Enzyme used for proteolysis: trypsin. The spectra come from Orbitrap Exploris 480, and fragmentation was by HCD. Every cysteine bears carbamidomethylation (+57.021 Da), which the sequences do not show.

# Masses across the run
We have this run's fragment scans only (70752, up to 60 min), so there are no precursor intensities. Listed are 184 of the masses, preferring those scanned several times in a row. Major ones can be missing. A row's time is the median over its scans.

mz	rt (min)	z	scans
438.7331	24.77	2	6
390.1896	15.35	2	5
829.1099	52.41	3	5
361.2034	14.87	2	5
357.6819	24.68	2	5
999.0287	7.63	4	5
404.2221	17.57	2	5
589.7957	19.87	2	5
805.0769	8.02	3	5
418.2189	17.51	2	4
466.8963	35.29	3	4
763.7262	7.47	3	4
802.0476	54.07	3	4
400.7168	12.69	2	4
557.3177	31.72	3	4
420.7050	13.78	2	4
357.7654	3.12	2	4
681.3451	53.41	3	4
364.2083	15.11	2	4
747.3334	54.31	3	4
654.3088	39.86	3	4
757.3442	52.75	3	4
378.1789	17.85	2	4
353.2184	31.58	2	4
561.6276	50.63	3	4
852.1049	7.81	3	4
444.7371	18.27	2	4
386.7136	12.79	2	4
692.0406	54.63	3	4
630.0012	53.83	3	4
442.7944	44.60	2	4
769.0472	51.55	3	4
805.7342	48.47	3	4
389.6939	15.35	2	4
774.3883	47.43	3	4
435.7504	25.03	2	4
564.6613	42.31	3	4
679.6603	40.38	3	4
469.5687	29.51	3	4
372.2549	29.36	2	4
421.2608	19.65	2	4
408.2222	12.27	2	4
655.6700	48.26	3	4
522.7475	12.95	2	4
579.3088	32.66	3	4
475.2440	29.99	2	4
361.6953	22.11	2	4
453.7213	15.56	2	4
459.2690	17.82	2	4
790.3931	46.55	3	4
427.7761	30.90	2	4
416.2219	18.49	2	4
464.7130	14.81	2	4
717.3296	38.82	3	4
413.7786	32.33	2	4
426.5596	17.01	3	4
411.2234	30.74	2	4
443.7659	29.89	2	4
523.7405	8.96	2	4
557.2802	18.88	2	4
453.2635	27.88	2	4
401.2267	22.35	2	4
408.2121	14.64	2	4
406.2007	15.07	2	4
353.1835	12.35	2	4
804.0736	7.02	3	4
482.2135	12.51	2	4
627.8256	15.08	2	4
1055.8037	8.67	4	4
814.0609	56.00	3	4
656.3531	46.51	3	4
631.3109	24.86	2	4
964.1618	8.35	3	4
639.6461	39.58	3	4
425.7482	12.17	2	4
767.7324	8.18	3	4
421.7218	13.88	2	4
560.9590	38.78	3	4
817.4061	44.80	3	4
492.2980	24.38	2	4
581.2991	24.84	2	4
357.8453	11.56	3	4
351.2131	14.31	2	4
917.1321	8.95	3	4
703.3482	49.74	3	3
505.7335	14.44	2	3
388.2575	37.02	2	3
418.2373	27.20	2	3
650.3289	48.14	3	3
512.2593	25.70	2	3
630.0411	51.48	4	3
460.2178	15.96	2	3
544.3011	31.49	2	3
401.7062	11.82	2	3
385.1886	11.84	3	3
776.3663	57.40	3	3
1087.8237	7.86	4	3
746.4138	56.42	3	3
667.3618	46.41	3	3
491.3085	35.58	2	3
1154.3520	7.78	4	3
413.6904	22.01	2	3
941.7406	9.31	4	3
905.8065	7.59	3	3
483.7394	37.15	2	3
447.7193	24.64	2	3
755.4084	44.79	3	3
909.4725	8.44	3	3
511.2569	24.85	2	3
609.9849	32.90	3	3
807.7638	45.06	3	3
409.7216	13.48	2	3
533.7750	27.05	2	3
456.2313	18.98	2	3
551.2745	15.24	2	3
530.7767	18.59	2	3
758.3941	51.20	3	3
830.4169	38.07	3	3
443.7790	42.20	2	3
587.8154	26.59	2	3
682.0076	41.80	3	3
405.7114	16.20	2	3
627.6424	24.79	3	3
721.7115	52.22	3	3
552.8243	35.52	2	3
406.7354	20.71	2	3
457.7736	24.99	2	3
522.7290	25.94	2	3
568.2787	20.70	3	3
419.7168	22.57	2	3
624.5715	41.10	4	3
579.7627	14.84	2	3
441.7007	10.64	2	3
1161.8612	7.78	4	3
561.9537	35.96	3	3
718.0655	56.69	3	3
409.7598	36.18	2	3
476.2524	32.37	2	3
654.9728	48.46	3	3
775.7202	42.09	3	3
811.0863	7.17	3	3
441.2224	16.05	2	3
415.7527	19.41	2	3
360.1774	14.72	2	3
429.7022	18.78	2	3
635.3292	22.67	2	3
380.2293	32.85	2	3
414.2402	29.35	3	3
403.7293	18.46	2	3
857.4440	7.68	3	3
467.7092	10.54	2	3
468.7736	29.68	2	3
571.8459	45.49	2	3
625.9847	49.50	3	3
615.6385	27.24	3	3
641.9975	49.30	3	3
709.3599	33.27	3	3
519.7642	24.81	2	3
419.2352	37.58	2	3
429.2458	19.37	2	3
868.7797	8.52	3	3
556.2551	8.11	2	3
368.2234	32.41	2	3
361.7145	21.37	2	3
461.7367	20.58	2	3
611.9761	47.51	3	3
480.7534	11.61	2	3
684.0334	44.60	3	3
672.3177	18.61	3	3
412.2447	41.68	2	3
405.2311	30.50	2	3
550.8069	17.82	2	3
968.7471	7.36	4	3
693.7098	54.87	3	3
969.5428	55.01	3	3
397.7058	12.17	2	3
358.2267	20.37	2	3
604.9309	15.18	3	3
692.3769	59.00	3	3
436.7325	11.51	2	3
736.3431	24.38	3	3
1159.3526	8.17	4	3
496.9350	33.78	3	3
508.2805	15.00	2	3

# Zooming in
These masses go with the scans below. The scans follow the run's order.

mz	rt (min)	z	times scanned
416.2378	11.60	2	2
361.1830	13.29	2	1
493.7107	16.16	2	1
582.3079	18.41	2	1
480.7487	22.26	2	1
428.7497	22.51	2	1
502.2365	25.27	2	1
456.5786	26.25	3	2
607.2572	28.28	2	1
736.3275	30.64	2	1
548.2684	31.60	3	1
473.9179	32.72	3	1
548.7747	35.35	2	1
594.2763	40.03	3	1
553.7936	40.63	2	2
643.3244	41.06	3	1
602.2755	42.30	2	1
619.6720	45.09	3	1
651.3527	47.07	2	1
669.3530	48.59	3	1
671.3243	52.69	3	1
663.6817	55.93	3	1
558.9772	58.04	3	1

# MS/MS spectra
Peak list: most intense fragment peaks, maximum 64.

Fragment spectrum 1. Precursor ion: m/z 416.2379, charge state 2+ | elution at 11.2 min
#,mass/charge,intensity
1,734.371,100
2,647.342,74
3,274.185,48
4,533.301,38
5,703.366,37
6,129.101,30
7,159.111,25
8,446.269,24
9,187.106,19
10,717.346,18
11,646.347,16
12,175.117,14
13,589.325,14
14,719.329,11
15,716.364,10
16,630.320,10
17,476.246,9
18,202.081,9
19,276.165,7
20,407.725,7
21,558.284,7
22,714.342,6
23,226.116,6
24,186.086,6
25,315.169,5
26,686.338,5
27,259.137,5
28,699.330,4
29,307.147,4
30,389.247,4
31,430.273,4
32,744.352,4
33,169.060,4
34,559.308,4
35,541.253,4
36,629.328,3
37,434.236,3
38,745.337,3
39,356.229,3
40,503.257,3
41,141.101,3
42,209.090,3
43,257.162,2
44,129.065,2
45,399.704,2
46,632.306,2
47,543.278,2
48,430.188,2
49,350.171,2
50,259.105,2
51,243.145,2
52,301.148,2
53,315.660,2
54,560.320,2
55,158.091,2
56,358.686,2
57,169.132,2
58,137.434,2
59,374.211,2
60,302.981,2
Assignment: KNISDVR
Est. probability: 99%
Matched peaks: 175.12: y1+; 274.19: y2+; 476.25: y4+; 589.33: y5+; 703.37: y6+; 243.15: b2+; 356.23: b3+; 558.28: b5+; 158.09: y1-NH3+; 257.16: y2-NH3+; 686.34: y6-NH3+; 226.12: b2-NH3+; 541.25: b5-NH3+; 407.73: prec-NH3++; 430.19: int(NISD)

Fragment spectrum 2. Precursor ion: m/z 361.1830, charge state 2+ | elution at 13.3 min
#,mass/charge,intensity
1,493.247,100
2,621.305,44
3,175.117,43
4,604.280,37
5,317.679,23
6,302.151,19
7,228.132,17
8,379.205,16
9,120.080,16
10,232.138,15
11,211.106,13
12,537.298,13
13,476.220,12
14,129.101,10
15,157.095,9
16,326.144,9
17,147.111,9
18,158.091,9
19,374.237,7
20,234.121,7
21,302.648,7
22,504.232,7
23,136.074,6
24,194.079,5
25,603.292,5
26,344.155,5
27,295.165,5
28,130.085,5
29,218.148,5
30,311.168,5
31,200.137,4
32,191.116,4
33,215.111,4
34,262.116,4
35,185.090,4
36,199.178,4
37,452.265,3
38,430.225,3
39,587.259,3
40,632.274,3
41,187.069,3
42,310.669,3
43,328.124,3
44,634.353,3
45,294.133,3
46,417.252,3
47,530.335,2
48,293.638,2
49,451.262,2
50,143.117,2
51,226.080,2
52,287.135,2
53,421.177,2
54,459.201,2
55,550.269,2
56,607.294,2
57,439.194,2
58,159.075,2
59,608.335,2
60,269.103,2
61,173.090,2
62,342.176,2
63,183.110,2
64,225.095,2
Assignment: not identified

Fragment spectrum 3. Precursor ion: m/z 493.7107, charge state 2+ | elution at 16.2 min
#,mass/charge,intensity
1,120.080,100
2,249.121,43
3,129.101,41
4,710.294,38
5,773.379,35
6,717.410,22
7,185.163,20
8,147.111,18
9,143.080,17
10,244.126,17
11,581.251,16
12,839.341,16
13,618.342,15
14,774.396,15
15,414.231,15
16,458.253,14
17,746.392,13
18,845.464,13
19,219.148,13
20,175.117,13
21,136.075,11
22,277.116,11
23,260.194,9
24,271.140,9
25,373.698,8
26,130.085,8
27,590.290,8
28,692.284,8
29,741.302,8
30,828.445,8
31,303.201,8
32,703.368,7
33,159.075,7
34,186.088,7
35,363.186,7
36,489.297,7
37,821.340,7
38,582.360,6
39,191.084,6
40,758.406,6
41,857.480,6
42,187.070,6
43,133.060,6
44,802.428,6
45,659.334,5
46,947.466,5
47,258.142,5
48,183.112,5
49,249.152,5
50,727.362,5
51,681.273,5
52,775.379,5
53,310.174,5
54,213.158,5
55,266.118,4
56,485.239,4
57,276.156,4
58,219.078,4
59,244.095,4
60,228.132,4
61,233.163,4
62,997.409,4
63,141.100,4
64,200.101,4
Assignment: FEESMSEK
Est. probability: 90%
Matched peaks: 147.11: y1+; 276.16: y2+; 363.19: y3+; 581.25: y5+; 710.29: y6+; 839.34: y7+; 277.12: b2+; 129.10: y1-H2O+; 130.09: y1-NH3+; 258.14: y2-H2O+; 692.28: y6-H2O+; 821.34: y7-H2O+; 249.12: a2+; 120.08: imm F

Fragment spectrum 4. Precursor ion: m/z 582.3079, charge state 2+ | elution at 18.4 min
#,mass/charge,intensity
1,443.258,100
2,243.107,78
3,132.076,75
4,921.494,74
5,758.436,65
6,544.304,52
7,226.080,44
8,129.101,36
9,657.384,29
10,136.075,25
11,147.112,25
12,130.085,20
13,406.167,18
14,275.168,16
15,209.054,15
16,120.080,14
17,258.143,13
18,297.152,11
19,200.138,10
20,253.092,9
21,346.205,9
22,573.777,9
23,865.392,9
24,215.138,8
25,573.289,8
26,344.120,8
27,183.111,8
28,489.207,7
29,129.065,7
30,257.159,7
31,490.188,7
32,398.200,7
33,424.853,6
Assignment: NQYTITPAQK
Est. probability: 99%
Matched peaks: 147.11: y1+; 275.17: y2+; 346.21: y3+; 443.26: y4+; 544.30: y5+; 657.38: y6+; 758.44: y7+; 921.49: y8+; 243.11: b2+; 406.17: b3+; 129.10: y1-H2O+; 130.09: y1-NH3+; 257.16: y2-H2O+; 258.14: y2-NH3+; 226.08: b2-NH3+; 489.21: b4-H2O+; 490.19: b4-NH3+; 573.29: prec-H2O++; 215.14: int(TI); 297.15: int(PAQ); 398.20: int(TPAQ); 136.08: imm Y

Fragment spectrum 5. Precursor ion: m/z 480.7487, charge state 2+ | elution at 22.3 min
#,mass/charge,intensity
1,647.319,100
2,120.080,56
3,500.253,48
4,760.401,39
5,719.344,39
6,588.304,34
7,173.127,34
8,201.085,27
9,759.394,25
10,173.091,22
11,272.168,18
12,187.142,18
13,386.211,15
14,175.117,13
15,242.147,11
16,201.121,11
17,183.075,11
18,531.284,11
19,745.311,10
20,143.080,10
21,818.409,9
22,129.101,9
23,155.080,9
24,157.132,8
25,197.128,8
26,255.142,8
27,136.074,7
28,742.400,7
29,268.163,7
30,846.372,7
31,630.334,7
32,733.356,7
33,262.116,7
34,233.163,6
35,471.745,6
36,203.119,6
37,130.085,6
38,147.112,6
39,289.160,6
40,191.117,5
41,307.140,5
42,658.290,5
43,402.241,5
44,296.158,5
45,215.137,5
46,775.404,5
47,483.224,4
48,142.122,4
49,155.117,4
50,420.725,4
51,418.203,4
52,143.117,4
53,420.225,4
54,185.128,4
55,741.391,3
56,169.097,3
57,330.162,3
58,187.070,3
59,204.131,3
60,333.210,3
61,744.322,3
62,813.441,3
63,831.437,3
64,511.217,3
Assignment: AAVMGELNR
Est. probability: 99%
Matched peaks: 175.12: y1+; 289.16: y2+; 402.24: y3+; 531.28: y4+; 588.30: y5+; 719.34: y6+; 818.41: y7+; 143.08: b2+; 242.15: b3+; 471.75: prec-H2O++

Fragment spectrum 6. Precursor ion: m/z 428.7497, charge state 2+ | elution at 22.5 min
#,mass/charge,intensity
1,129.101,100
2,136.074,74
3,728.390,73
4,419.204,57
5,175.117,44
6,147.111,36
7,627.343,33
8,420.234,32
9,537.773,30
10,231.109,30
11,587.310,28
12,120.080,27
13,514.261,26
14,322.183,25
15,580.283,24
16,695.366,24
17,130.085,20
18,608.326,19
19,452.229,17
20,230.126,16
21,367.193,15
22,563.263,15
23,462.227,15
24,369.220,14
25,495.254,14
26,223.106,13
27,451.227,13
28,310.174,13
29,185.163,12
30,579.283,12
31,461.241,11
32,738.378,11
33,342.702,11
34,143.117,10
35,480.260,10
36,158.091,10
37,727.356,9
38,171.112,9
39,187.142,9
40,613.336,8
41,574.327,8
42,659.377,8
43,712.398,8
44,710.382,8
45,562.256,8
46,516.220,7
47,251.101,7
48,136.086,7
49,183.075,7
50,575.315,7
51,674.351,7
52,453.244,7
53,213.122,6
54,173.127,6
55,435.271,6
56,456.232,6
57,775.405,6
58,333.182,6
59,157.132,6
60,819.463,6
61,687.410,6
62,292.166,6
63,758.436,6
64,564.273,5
Assignment: KTLFGYK
Est. probability: 99%
Matched peaks: 147.11: y1+; 310.17: y2+; 367.19: y3+; 514.26: y4+; 627.34: y5+; 728.39: y6+; 710.38: b6+; 129.10: y1-H2O+; 130.09: y1-NH3+; 213.12: b2-NH3+; 420.23: prec-NH3++; 120.08: imm F; 136.07: imm Y

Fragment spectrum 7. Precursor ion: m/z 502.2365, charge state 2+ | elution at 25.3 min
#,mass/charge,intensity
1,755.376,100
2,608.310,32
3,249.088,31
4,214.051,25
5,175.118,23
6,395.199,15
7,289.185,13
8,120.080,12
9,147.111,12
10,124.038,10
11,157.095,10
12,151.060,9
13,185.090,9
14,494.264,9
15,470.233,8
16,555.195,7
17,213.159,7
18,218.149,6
Assignment: TM[Oxidation]FNVGYR
Est. probability: 95%
Matched peaks: 175.12: y1+; 395.20: y3+; 494.26: y4+; 608.31: y5+; 755.38: y6+; 249.09: b2+; 185.09: b2-CH4SO+; 470.23: prec-CH4SO++; 157.10: int(VG); 120.08: imm F

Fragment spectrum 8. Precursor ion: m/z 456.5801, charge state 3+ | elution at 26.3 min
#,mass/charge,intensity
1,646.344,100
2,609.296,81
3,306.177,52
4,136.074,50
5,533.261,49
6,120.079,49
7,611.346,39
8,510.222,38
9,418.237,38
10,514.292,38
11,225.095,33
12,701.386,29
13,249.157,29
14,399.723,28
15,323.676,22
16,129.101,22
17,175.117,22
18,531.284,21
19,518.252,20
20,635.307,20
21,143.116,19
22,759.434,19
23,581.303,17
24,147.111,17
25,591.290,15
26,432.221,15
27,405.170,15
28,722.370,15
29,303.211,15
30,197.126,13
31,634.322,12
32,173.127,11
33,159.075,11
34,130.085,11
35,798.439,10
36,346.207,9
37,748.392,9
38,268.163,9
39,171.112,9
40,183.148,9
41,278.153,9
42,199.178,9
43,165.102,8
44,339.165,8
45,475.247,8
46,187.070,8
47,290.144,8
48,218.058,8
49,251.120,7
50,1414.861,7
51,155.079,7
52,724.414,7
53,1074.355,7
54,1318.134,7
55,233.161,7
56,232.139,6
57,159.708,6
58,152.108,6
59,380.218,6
Assignment: SHGIDVILDDRK
Est. probability: 99%
Matched peaks: 147.11: y1+; 303.21: y2+; 152.11: y2++; 418.24: y3+; 533.26: y4+; 646.34: y5+; 323.68: y5++; 759.43: y6+; 380.22: y6++; 225.10: b2+; 510.22: b5+; 609.30: b6+; 722.37: b7+; 129.10: y1-H2O+; 130.09: y1-NH3+
Another precursor seems to contribute: LPGIVAEGR/2 at m/z 456.27, with 175.12: y1+; 232.14: y2+; 268.16: b3+; 531.28: y5+; 701.39: y7+; 798.44: y8+

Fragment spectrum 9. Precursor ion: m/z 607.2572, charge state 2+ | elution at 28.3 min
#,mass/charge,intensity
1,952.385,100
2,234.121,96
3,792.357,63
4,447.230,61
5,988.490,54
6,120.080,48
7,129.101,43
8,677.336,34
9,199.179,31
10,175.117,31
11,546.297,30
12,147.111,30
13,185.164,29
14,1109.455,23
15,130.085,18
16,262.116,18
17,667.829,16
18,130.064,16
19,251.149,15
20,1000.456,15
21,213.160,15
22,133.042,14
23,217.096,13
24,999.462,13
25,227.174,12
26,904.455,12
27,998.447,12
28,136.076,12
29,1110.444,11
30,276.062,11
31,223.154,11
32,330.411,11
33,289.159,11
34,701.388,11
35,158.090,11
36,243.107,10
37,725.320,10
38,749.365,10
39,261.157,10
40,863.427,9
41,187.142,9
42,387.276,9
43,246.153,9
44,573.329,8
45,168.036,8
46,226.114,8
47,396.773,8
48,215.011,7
Assignment: NFCDMVGTNR
Est. probability: 99%
Matched peaks: 175.12: y1+; 289.16: y2+; 447.23: y4+; 546.30: y5+; 677.34: y6+; 792.36: y7+; 952.39: y8+; 262.12: b2+; 158.09: y1-NH3+; 234.12: a2+; 276.06: int(CD); 120.08: imm F; 133.04: imm C(cam)

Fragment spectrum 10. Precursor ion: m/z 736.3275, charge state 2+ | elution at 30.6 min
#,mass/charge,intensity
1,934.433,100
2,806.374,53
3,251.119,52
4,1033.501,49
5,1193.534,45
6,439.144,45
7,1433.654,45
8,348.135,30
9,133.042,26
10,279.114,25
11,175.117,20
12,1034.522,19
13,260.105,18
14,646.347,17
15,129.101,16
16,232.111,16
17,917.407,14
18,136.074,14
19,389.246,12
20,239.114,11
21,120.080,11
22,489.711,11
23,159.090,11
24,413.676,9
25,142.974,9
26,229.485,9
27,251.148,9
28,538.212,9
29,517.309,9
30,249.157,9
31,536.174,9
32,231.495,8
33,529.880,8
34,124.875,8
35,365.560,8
Assignment: MFCVQCEQTIR
Est. probability: 99%
Matched peaks: 175.12: y1+; 389.25: y3+; 517.31: y4+; 646.35: y5+; 806.37: y6+; 934.43: y7+; 1033.50: y8+; 1193.53: y9+; 279.11: b2+; 439.14: b3+; 538.21: b4+; 917.41: y7-NH3+; 251.12: a2+; 232.11: int(CV-CO); 260.11: int(CV); 120.08: imm F; 133.04: imm C(cam)

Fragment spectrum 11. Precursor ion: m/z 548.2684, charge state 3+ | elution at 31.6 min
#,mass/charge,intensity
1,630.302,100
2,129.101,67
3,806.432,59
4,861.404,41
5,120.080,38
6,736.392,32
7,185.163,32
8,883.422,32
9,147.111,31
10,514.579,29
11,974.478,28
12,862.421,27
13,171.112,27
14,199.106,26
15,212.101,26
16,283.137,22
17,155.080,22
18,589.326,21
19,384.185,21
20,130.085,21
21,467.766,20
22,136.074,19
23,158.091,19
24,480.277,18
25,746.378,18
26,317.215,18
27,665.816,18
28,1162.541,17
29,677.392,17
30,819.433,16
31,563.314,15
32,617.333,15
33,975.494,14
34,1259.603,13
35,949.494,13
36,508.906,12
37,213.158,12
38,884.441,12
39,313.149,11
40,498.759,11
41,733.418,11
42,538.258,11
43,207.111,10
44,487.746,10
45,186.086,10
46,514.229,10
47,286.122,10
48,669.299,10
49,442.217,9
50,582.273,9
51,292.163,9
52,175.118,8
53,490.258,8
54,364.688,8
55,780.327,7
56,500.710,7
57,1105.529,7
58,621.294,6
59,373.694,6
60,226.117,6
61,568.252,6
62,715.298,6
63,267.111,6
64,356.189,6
Assignment: TPNAPGMLDEHYGLK
Est. probability: 99%
Matched peaks: 147.11: y1+; 317.22: y3+; 480.28: y4+; 617.33: y5+; 746.38: y6+; 373.69: y6++; 861.40: y7+; 974.48: y8+; 487.75: y8++; 1105.53: y9+; 1162.54: y10+; 1259.60: y11+; 630.30: y11++; 665.82: y12++; 514.58: y14+++; 199.11: b2+; 313.15: b3+; 384.19: b4+; 538.26: b6+; 669.30: b7+; 129.10: y1-H2O+; 130.09: y1-NH3+; 364.69: y6-H2O++; 621.29: y11-H2O++; 171.11: a2+; 356.19: a4+; 155.08: int(PG); 158.09: int(NA-CO); 186.09: int(NA); 212.10: int(PN); 226.12: int(APG); 283.14: int(PNA); 286.12: int(PGM); 514.23: int(PGMLD); 568.25: int(PNAPGM); 136.07: imm Y

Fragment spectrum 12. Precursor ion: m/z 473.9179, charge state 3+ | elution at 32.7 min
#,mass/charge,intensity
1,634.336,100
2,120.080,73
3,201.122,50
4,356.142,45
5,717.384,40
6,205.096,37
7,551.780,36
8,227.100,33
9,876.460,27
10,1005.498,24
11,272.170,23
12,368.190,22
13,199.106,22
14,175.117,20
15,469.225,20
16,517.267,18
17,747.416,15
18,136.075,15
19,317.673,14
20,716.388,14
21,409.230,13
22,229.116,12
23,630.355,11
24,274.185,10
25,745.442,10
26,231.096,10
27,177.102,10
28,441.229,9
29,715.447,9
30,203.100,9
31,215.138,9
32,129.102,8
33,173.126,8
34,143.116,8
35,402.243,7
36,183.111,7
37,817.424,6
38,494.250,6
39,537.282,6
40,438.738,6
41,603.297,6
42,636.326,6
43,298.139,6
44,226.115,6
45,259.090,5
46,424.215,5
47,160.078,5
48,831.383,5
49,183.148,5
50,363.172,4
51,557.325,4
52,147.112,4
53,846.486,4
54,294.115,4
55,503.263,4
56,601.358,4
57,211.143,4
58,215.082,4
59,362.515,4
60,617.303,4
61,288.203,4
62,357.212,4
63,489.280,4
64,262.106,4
Assignment: FGLPEELPQHPR
Est. probability: 99%
Matched peaks: 175.12: y1+; 272.17: y2+; 409.23: y3+; 537.28: y4+; 634.34: y5+; 317.67: y5++; 747.42: y6+; 876.46: y7+; 438.74: y7++; 1005.50: y8+; 503.26: y8++; 551.78: y9++; 368.19: y9+++; 205.10: b2+; 617.30: y5-NH3+; 494.25: y8-H2O++; 177.10: a2+; 183.15: int(LP-CO); 199.11: int(PE-CO); 211.14: int(LP); 226.12: int(PQ); 227.10: int(PE); 231.10: int(EE-CO); 259.09: int(EE); 356.14: int(PEE); 363.17: int(PQH); 469.23: int(LPEE); 120.08: imm F

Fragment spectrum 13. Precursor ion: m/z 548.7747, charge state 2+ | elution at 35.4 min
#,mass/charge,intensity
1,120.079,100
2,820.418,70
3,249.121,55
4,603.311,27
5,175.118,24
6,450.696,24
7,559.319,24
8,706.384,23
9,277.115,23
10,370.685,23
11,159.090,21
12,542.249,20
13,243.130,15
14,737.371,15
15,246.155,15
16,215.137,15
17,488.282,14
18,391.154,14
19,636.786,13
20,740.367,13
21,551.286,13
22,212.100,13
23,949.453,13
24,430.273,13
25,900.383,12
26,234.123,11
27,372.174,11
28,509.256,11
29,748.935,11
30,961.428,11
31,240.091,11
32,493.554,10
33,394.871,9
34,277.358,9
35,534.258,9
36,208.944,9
Assignment: FENFEAAIR
Est. probability: 99%
Matched peaks: 175.12: y1+; 430.27: y4+; 559.32: y5+; 706.38: y6+; 820.42: y7+; 949.45: y8+; 277.12: b2+; 391.15: b3+; 249.12: a2+; 120.08: imm F

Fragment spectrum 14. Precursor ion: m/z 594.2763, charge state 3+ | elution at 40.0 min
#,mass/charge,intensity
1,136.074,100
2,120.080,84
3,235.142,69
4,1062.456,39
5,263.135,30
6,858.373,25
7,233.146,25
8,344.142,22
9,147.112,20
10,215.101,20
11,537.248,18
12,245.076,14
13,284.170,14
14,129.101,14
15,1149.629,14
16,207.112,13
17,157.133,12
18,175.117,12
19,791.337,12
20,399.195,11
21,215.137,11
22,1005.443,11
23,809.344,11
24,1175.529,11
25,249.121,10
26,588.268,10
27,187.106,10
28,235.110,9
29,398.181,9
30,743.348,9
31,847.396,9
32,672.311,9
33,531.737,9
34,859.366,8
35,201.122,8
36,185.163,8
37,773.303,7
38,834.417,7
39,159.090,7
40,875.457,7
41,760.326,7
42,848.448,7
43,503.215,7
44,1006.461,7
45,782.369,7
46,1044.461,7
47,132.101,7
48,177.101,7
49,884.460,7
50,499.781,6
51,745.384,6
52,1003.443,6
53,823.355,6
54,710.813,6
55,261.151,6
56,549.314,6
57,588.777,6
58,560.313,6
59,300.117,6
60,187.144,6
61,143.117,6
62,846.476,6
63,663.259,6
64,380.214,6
Assignment: none found

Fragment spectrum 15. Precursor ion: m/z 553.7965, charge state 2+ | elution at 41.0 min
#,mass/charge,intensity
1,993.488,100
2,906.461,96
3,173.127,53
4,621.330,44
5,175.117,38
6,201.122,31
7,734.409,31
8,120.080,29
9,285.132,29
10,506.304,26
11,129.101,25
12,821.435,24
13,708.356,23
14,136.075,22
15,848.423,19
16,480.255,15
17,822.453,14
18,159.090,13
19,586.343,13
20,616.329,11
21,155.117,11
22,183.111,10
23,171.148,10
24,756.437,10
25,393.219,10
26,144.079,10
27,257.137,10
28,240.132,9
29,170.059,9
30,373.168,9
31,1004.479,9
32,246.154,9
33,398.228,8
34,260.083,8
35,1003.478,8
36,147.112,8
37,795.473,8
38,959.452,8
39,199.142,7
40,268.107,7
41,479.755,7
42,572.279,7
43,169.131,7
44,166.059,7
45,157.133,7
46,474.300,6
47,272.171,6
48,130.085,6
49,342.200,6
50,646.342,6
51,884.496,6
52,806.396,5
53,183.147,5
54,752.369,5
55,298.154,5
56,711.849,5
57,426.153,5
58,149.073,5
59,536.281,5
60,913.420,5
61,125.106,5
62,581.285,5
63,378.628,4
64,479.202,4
Assignment: LSGDIDLFAR
Est. probability: 99%
Matched peaks: 175.12: y1+; 246.15: y2+; 393.22: y3+; 506.30: y4+; 621.33: y5+; 734.41: y6+; 906.46: y8+; 993.49: y9+; 201.12: b2+; 373.17: b4+; 183.11: b2-H2O+; 240.13: b3-H2O+; 173.13: a2+; 260.08: int(SGD); 342.20: int(IDL); 120.08: imm F

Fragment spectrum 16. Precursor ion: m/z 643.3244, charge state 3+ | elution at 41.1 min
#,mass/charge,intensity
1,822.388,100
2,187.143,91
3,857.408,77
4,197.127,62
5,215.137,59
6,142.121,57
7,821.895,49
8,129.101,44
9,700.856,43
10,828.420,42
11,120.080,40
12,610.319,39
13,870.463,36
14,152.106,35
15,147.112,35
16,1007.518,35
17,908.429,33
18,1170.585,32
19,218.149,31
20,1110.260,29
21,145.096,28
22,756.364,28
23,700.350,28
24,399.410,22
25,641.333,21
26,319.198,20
Assignment: LTAN[Deamidated]QTQYHFLSGFTAK
Est. probability: 70%
Next best: LTANQ[Deamidated]TQYHFLSGFTAK [25%]
Too few site-determining ions to place the modification firmly.
Matched peaks (top candidate): 147.11: y1+; 218.15: y2+; 319.20: y3+; 610.32: y6+; 870.46: y8+; 1007.52: y9+; 1170.59: y10+; 700.35: y12++; 821.90: y14++; 857.41: y15++; 215.14: b2+; 129.10: y1-H2O+; 197.13: b2-H2O+; 187.14: a2+; 120.08: imm F; 700.86: y12++ M+1

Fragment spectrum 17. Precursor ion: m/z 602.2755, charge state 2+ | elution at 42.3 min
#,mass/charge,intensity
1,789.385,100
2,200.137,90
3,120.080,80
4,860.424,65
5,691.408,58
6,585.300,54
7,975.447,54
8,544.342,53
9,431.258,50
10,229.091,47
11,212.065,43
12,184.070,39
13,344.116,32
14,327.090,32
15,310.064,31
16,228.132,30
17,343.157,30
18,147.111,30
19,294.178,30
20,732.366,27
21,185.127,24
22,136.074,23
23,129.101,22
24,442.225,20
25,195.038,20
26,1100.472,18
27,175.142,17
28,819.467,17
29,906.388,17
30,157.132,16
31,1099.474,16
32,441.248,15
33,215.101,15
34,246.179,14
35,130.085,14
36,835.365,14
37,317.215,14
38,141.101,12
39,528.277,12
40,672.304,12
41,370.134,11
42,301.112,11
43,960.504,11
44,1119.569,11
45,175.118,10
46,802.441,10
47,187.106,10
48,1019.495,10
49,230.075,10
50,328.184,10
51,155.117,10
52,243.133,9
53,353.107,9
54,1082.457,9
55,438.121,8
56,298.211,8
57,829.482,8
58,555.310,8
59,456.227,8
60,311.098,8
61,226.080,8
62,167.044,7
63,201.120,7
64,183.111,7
Assignment: NNDAGFGSFFK
Est. probability: 99%
Matched peaks: 147.11: y1+; 294.18: y2+; 441.25: y3+; 528.28: y4+; 585.30: y5+; 732.37: y6+; 789.39: y7+; 860.42: y8+; 975.45: y9+; 229.09: b2+; 344.12: b3+; 129.10: y1-H2O+; 130.09: y1-NH3+; 212.07: b2-NH3+; 327.09: b3-NH3+; 230.08: int(ND); 301.11: int(NDA); 120.08: imm F

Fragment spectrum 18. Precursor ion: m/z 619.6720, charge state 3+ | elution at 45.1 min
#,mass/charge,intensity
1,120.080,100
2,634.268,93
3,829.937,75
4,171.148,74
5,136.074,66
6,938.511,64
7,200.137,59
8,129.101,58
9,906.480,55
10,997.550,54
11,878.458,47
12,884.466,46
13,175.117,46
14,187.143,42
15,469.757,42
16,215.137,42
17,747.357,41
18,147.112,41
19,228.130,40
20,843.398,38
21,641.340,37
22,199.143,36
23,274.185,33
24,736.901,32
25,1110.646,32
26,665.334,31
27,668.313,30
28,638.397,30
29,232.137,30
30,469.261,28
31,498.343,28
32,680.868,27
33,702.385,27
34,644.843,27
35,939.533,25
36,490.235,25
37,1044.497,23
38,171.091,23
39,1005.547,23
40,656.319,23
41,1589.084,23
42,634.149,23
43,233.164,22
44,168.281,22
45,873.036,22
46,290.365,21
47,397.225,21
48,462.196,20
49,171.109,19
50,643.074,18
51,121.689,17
Assignment: KLDSETPLLLITADDGR
Est. probability: 90%
Matched peaks: 175.12: y1+; 232.14: y2+; 462.20: y4+; 634.27: y6+; 747.36: y7+; 884.47: b8+; 997.55: b9+; 1110.65: b10+; 843.40: y8-NH3+; 656.32: b6-H2O+

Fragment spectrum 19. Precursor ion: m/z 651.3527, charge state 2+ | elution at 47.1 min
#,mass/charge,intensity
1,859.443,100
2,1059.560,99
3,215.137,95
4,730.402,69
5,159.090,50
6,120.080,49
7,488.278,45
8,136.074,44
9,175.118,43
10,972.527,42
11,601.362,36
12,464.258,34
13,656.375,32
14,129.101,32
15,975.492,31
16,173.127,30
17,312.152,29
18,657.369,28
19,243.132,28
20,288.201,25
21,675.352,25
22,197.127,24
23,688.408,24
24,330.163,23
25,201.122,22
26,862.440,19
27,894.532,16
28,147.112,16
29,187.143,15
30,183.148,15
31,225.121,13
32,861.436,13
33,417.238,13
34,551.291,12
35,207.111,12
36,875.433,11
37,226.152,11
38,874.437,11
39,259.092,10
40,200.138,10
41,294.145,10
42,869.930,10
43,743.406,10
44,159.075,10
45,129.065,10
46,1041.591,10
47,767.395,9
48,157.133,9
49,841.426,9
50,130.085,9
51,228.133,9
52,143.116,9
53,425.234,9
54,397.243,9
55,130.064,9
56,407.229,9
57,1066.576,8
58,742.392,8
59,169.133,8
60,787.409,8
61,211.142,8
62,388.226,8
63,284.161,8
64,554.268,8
Assignment: ELSLEEIAEIR
Est. probability: 99%
Matched peaks: 175.12: y1+; 288.20: y2+; 417.24: y3+; 488.28: y4+; 601.36: y5+; 730.40: y6+; 859.44: y7+; 972.53: y8+; 1059.56: y9+; 243.13: b2+; 330.16: b3+; 841.43: y7-H2O+; 225.12: b2-H2O+; 312.15: b3-H2O+; 425.23: b4-H2O+; 215.14: a2+; 173.13: int(LS-CO); 201.12: int(LS); 259.09: int(EE)

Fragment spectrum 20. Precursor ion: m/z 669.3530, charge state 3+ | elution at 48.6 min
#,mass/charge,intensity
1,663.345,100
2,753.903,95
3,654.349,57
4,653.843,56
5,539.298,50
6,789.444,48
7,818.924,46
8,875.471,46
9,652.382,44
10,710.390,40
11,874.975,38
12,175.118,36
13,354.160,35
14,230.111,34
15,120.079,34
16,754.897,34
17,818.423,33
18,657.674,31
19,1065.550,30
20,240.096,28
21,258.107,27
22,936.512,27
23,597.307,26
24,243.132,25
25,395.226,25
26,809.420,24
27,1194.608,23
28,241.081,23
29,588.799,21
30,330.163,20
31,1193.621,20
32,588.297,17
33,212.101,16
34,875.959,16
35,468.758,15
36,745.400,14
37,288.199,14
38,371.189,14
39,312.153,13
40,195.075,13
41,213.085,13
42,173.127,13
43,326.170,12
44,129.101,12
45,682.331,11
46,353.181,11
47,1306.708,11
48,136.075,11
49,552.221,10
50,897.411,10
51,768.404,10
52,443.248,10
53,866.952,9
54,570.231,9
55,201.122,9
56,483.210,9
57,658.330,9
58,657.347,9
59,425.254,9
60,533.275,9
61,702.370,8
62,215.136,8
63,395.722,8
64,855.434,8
Assignment: QELESLLQEFHINHIR
Est. probability: 99%
Matched peaks: 175.12: y1+; 288.20: y2+; 425.25: y3+; 539.30: y4+; 652.38: y5+; 789.44: y6+; 395.23: y6++; 936.51: y7+; 468.76: y7++; 1065.55: y8+; 533.28: y8++; 1193.62: y9+; 597.31: y9++; 1306.71: y10+; 653.84: y10++; 710.39: y11++; 753.90: y12++; 818.42: y13++; 874.98: y14++; 258.11: b2+; 371.19: b3+; 588.30: y9-H2O++; 588.80: y9-NH3++; 745.40: y12-NH3++; 809.42: y13-H2O++; 240.10: b2-H2O+; 241.08: b2-NH3+; 353.18: b3-H2O+; 354.16: b3-NH3+; 483.21: b4-NH3+; 570.23: b5-NH3+; 682.33: b6-H2O+; 230.11: a2+; 663.35: prec-H2O+++; 173.13: int(SL-CO); 201.12: int(SL); 215.14: int(EL-CO); 243.13: int(EL); 312.15: int(LES-H2O); 330.16: int(LES); 443.25: int(LESL); 120.08: imm F; 654.35: y10++ M+1; 818.92: y13++ M+1; 875.47: y14++ M+1

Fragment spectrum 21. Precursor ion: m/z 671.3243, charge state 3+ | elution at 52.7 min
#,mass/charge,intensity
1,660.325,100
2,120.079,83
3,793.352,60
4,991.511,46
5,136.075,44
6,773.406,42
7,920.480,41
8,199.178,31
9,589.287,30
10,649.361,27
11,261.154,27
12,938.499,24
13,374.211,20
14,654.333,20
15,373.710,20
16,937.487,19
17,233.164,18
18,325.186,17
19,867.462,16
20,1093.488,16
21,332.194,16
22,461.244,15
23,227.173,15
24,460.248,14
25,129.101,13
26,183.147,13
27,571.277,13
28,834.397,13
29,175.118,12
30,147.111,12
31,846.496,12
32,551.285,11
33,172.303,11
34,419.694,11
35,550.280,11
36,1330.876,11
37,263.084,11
Assignment: LLYECNPMAFLAEQAGGK
Est. probability: 99%
Matched peaks: 147.11: y1+; 261.15: y3+; 332.19: y4+; 460.25: y5+; 589.29: y6+; 660.33: y7+; 773.41: y8+; 920.48: y9+; 991.51: y10+; 227.17: b2+; 793.35: b6+; 129.10: y1-H2O+; 571.28: y6-H2O+; 199.18: a2+; 120.08: imm F; 136.08: imm Y

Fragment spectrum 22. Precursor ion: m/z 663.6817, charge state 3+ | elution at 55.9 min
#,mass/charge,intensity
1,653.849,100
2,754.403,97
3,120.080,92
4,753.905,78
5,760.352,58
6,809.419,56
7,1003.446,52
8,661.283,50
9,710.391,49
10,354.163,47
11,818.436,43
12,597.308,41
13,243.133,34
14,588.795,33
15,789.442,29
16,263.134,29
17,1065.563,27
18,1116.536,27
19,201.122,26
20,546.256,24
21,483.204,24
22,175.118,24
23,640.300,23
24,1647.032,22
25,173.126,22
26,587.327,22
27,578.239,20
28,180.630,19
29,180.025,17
Relative to scan 20, the neutral mass is about 17.01 Da lighter. The peaks in common include that scan's y1+, y6+, y9++, y10++, y11++ and y12++.
Assignment: [Gln->pyro-Glu]-QELESLLQEFHINHIR
Est. probability: 90%
Matched peaks: 175.12: y1+; 789.44: y6+; 597.31: y9++; 653.85: y10++; 710.39: y11++; 753.91: y12++; 354.16: b3+; 483.20: b4+; 588.80: y9-NH3++; 809.42: y13-H2O++; 173.13: int(SL-CO); 201.12: int(SL); 243.13: int(EL); 120.08: imm F; 754.40: y12++ M+1
Another precursor seems to contribute: FDEHFVLDILVDDGQAR/3 at m/z 663.66, with 546.26: y5+; 661.28: y6+; 760.35: y7+; 1003.45: b8+

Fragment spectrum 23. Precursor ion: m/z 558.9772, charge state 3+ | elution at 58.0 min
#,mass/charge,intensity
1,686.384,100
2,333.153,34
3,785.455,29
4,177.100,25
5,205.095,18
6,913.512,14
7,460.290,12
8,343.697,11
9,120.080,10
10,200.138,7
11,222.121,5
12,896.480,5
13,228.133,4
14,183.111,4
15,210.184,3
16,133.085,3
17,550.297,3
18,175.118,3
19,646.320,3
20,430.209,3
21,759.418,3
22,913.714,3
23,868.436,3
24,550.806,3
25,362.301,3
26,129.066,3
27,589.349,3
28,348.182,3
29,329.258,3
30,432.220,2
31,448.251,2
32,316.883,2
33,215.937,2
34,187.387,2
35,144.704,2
Assignment: not identified

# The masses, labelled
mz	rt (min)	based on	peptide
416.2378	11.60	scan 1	KNISDVR
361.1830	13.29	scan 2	unknown
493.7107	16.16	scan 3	FEESMSEK
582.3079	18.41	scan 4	NQYTITPAQK
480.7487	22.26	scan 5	AAVMGELNR
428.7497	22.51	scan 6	KTLFGYK
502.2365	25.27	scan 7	TM[Oxidation]FNVGYR
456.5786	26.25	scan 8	SHGIDVILDDRK
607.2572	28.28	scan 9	NFCDMVGTNR
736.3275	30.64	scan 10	MFCVQCEQTIR
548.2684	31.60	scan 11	TPNAPGMLDEHYGLK
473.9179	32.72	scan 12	FGLPEELPQHPR
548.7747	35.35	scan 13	FENFEAAIR
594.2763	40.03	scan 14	unknown
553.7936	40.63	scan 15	LSGDIDLFAR
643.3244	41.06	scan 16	LTAN[Deamidated]QTQYHFLSGFTAK (site uncertain)
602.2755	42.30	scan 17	NNDAGFGSFFK
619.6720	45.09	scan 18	KLDSETPLLLITADDGR
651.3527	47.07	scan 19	ELSLEEIAEIR
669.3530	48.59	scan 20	QELESLLQEFHINHIR
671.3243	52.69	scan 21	LLYECNPMAFLAEQAGGK
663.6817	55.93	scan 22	[Gln->pyro-Glu]-QELESLLQEFHINHIR
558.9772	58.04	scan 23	unknown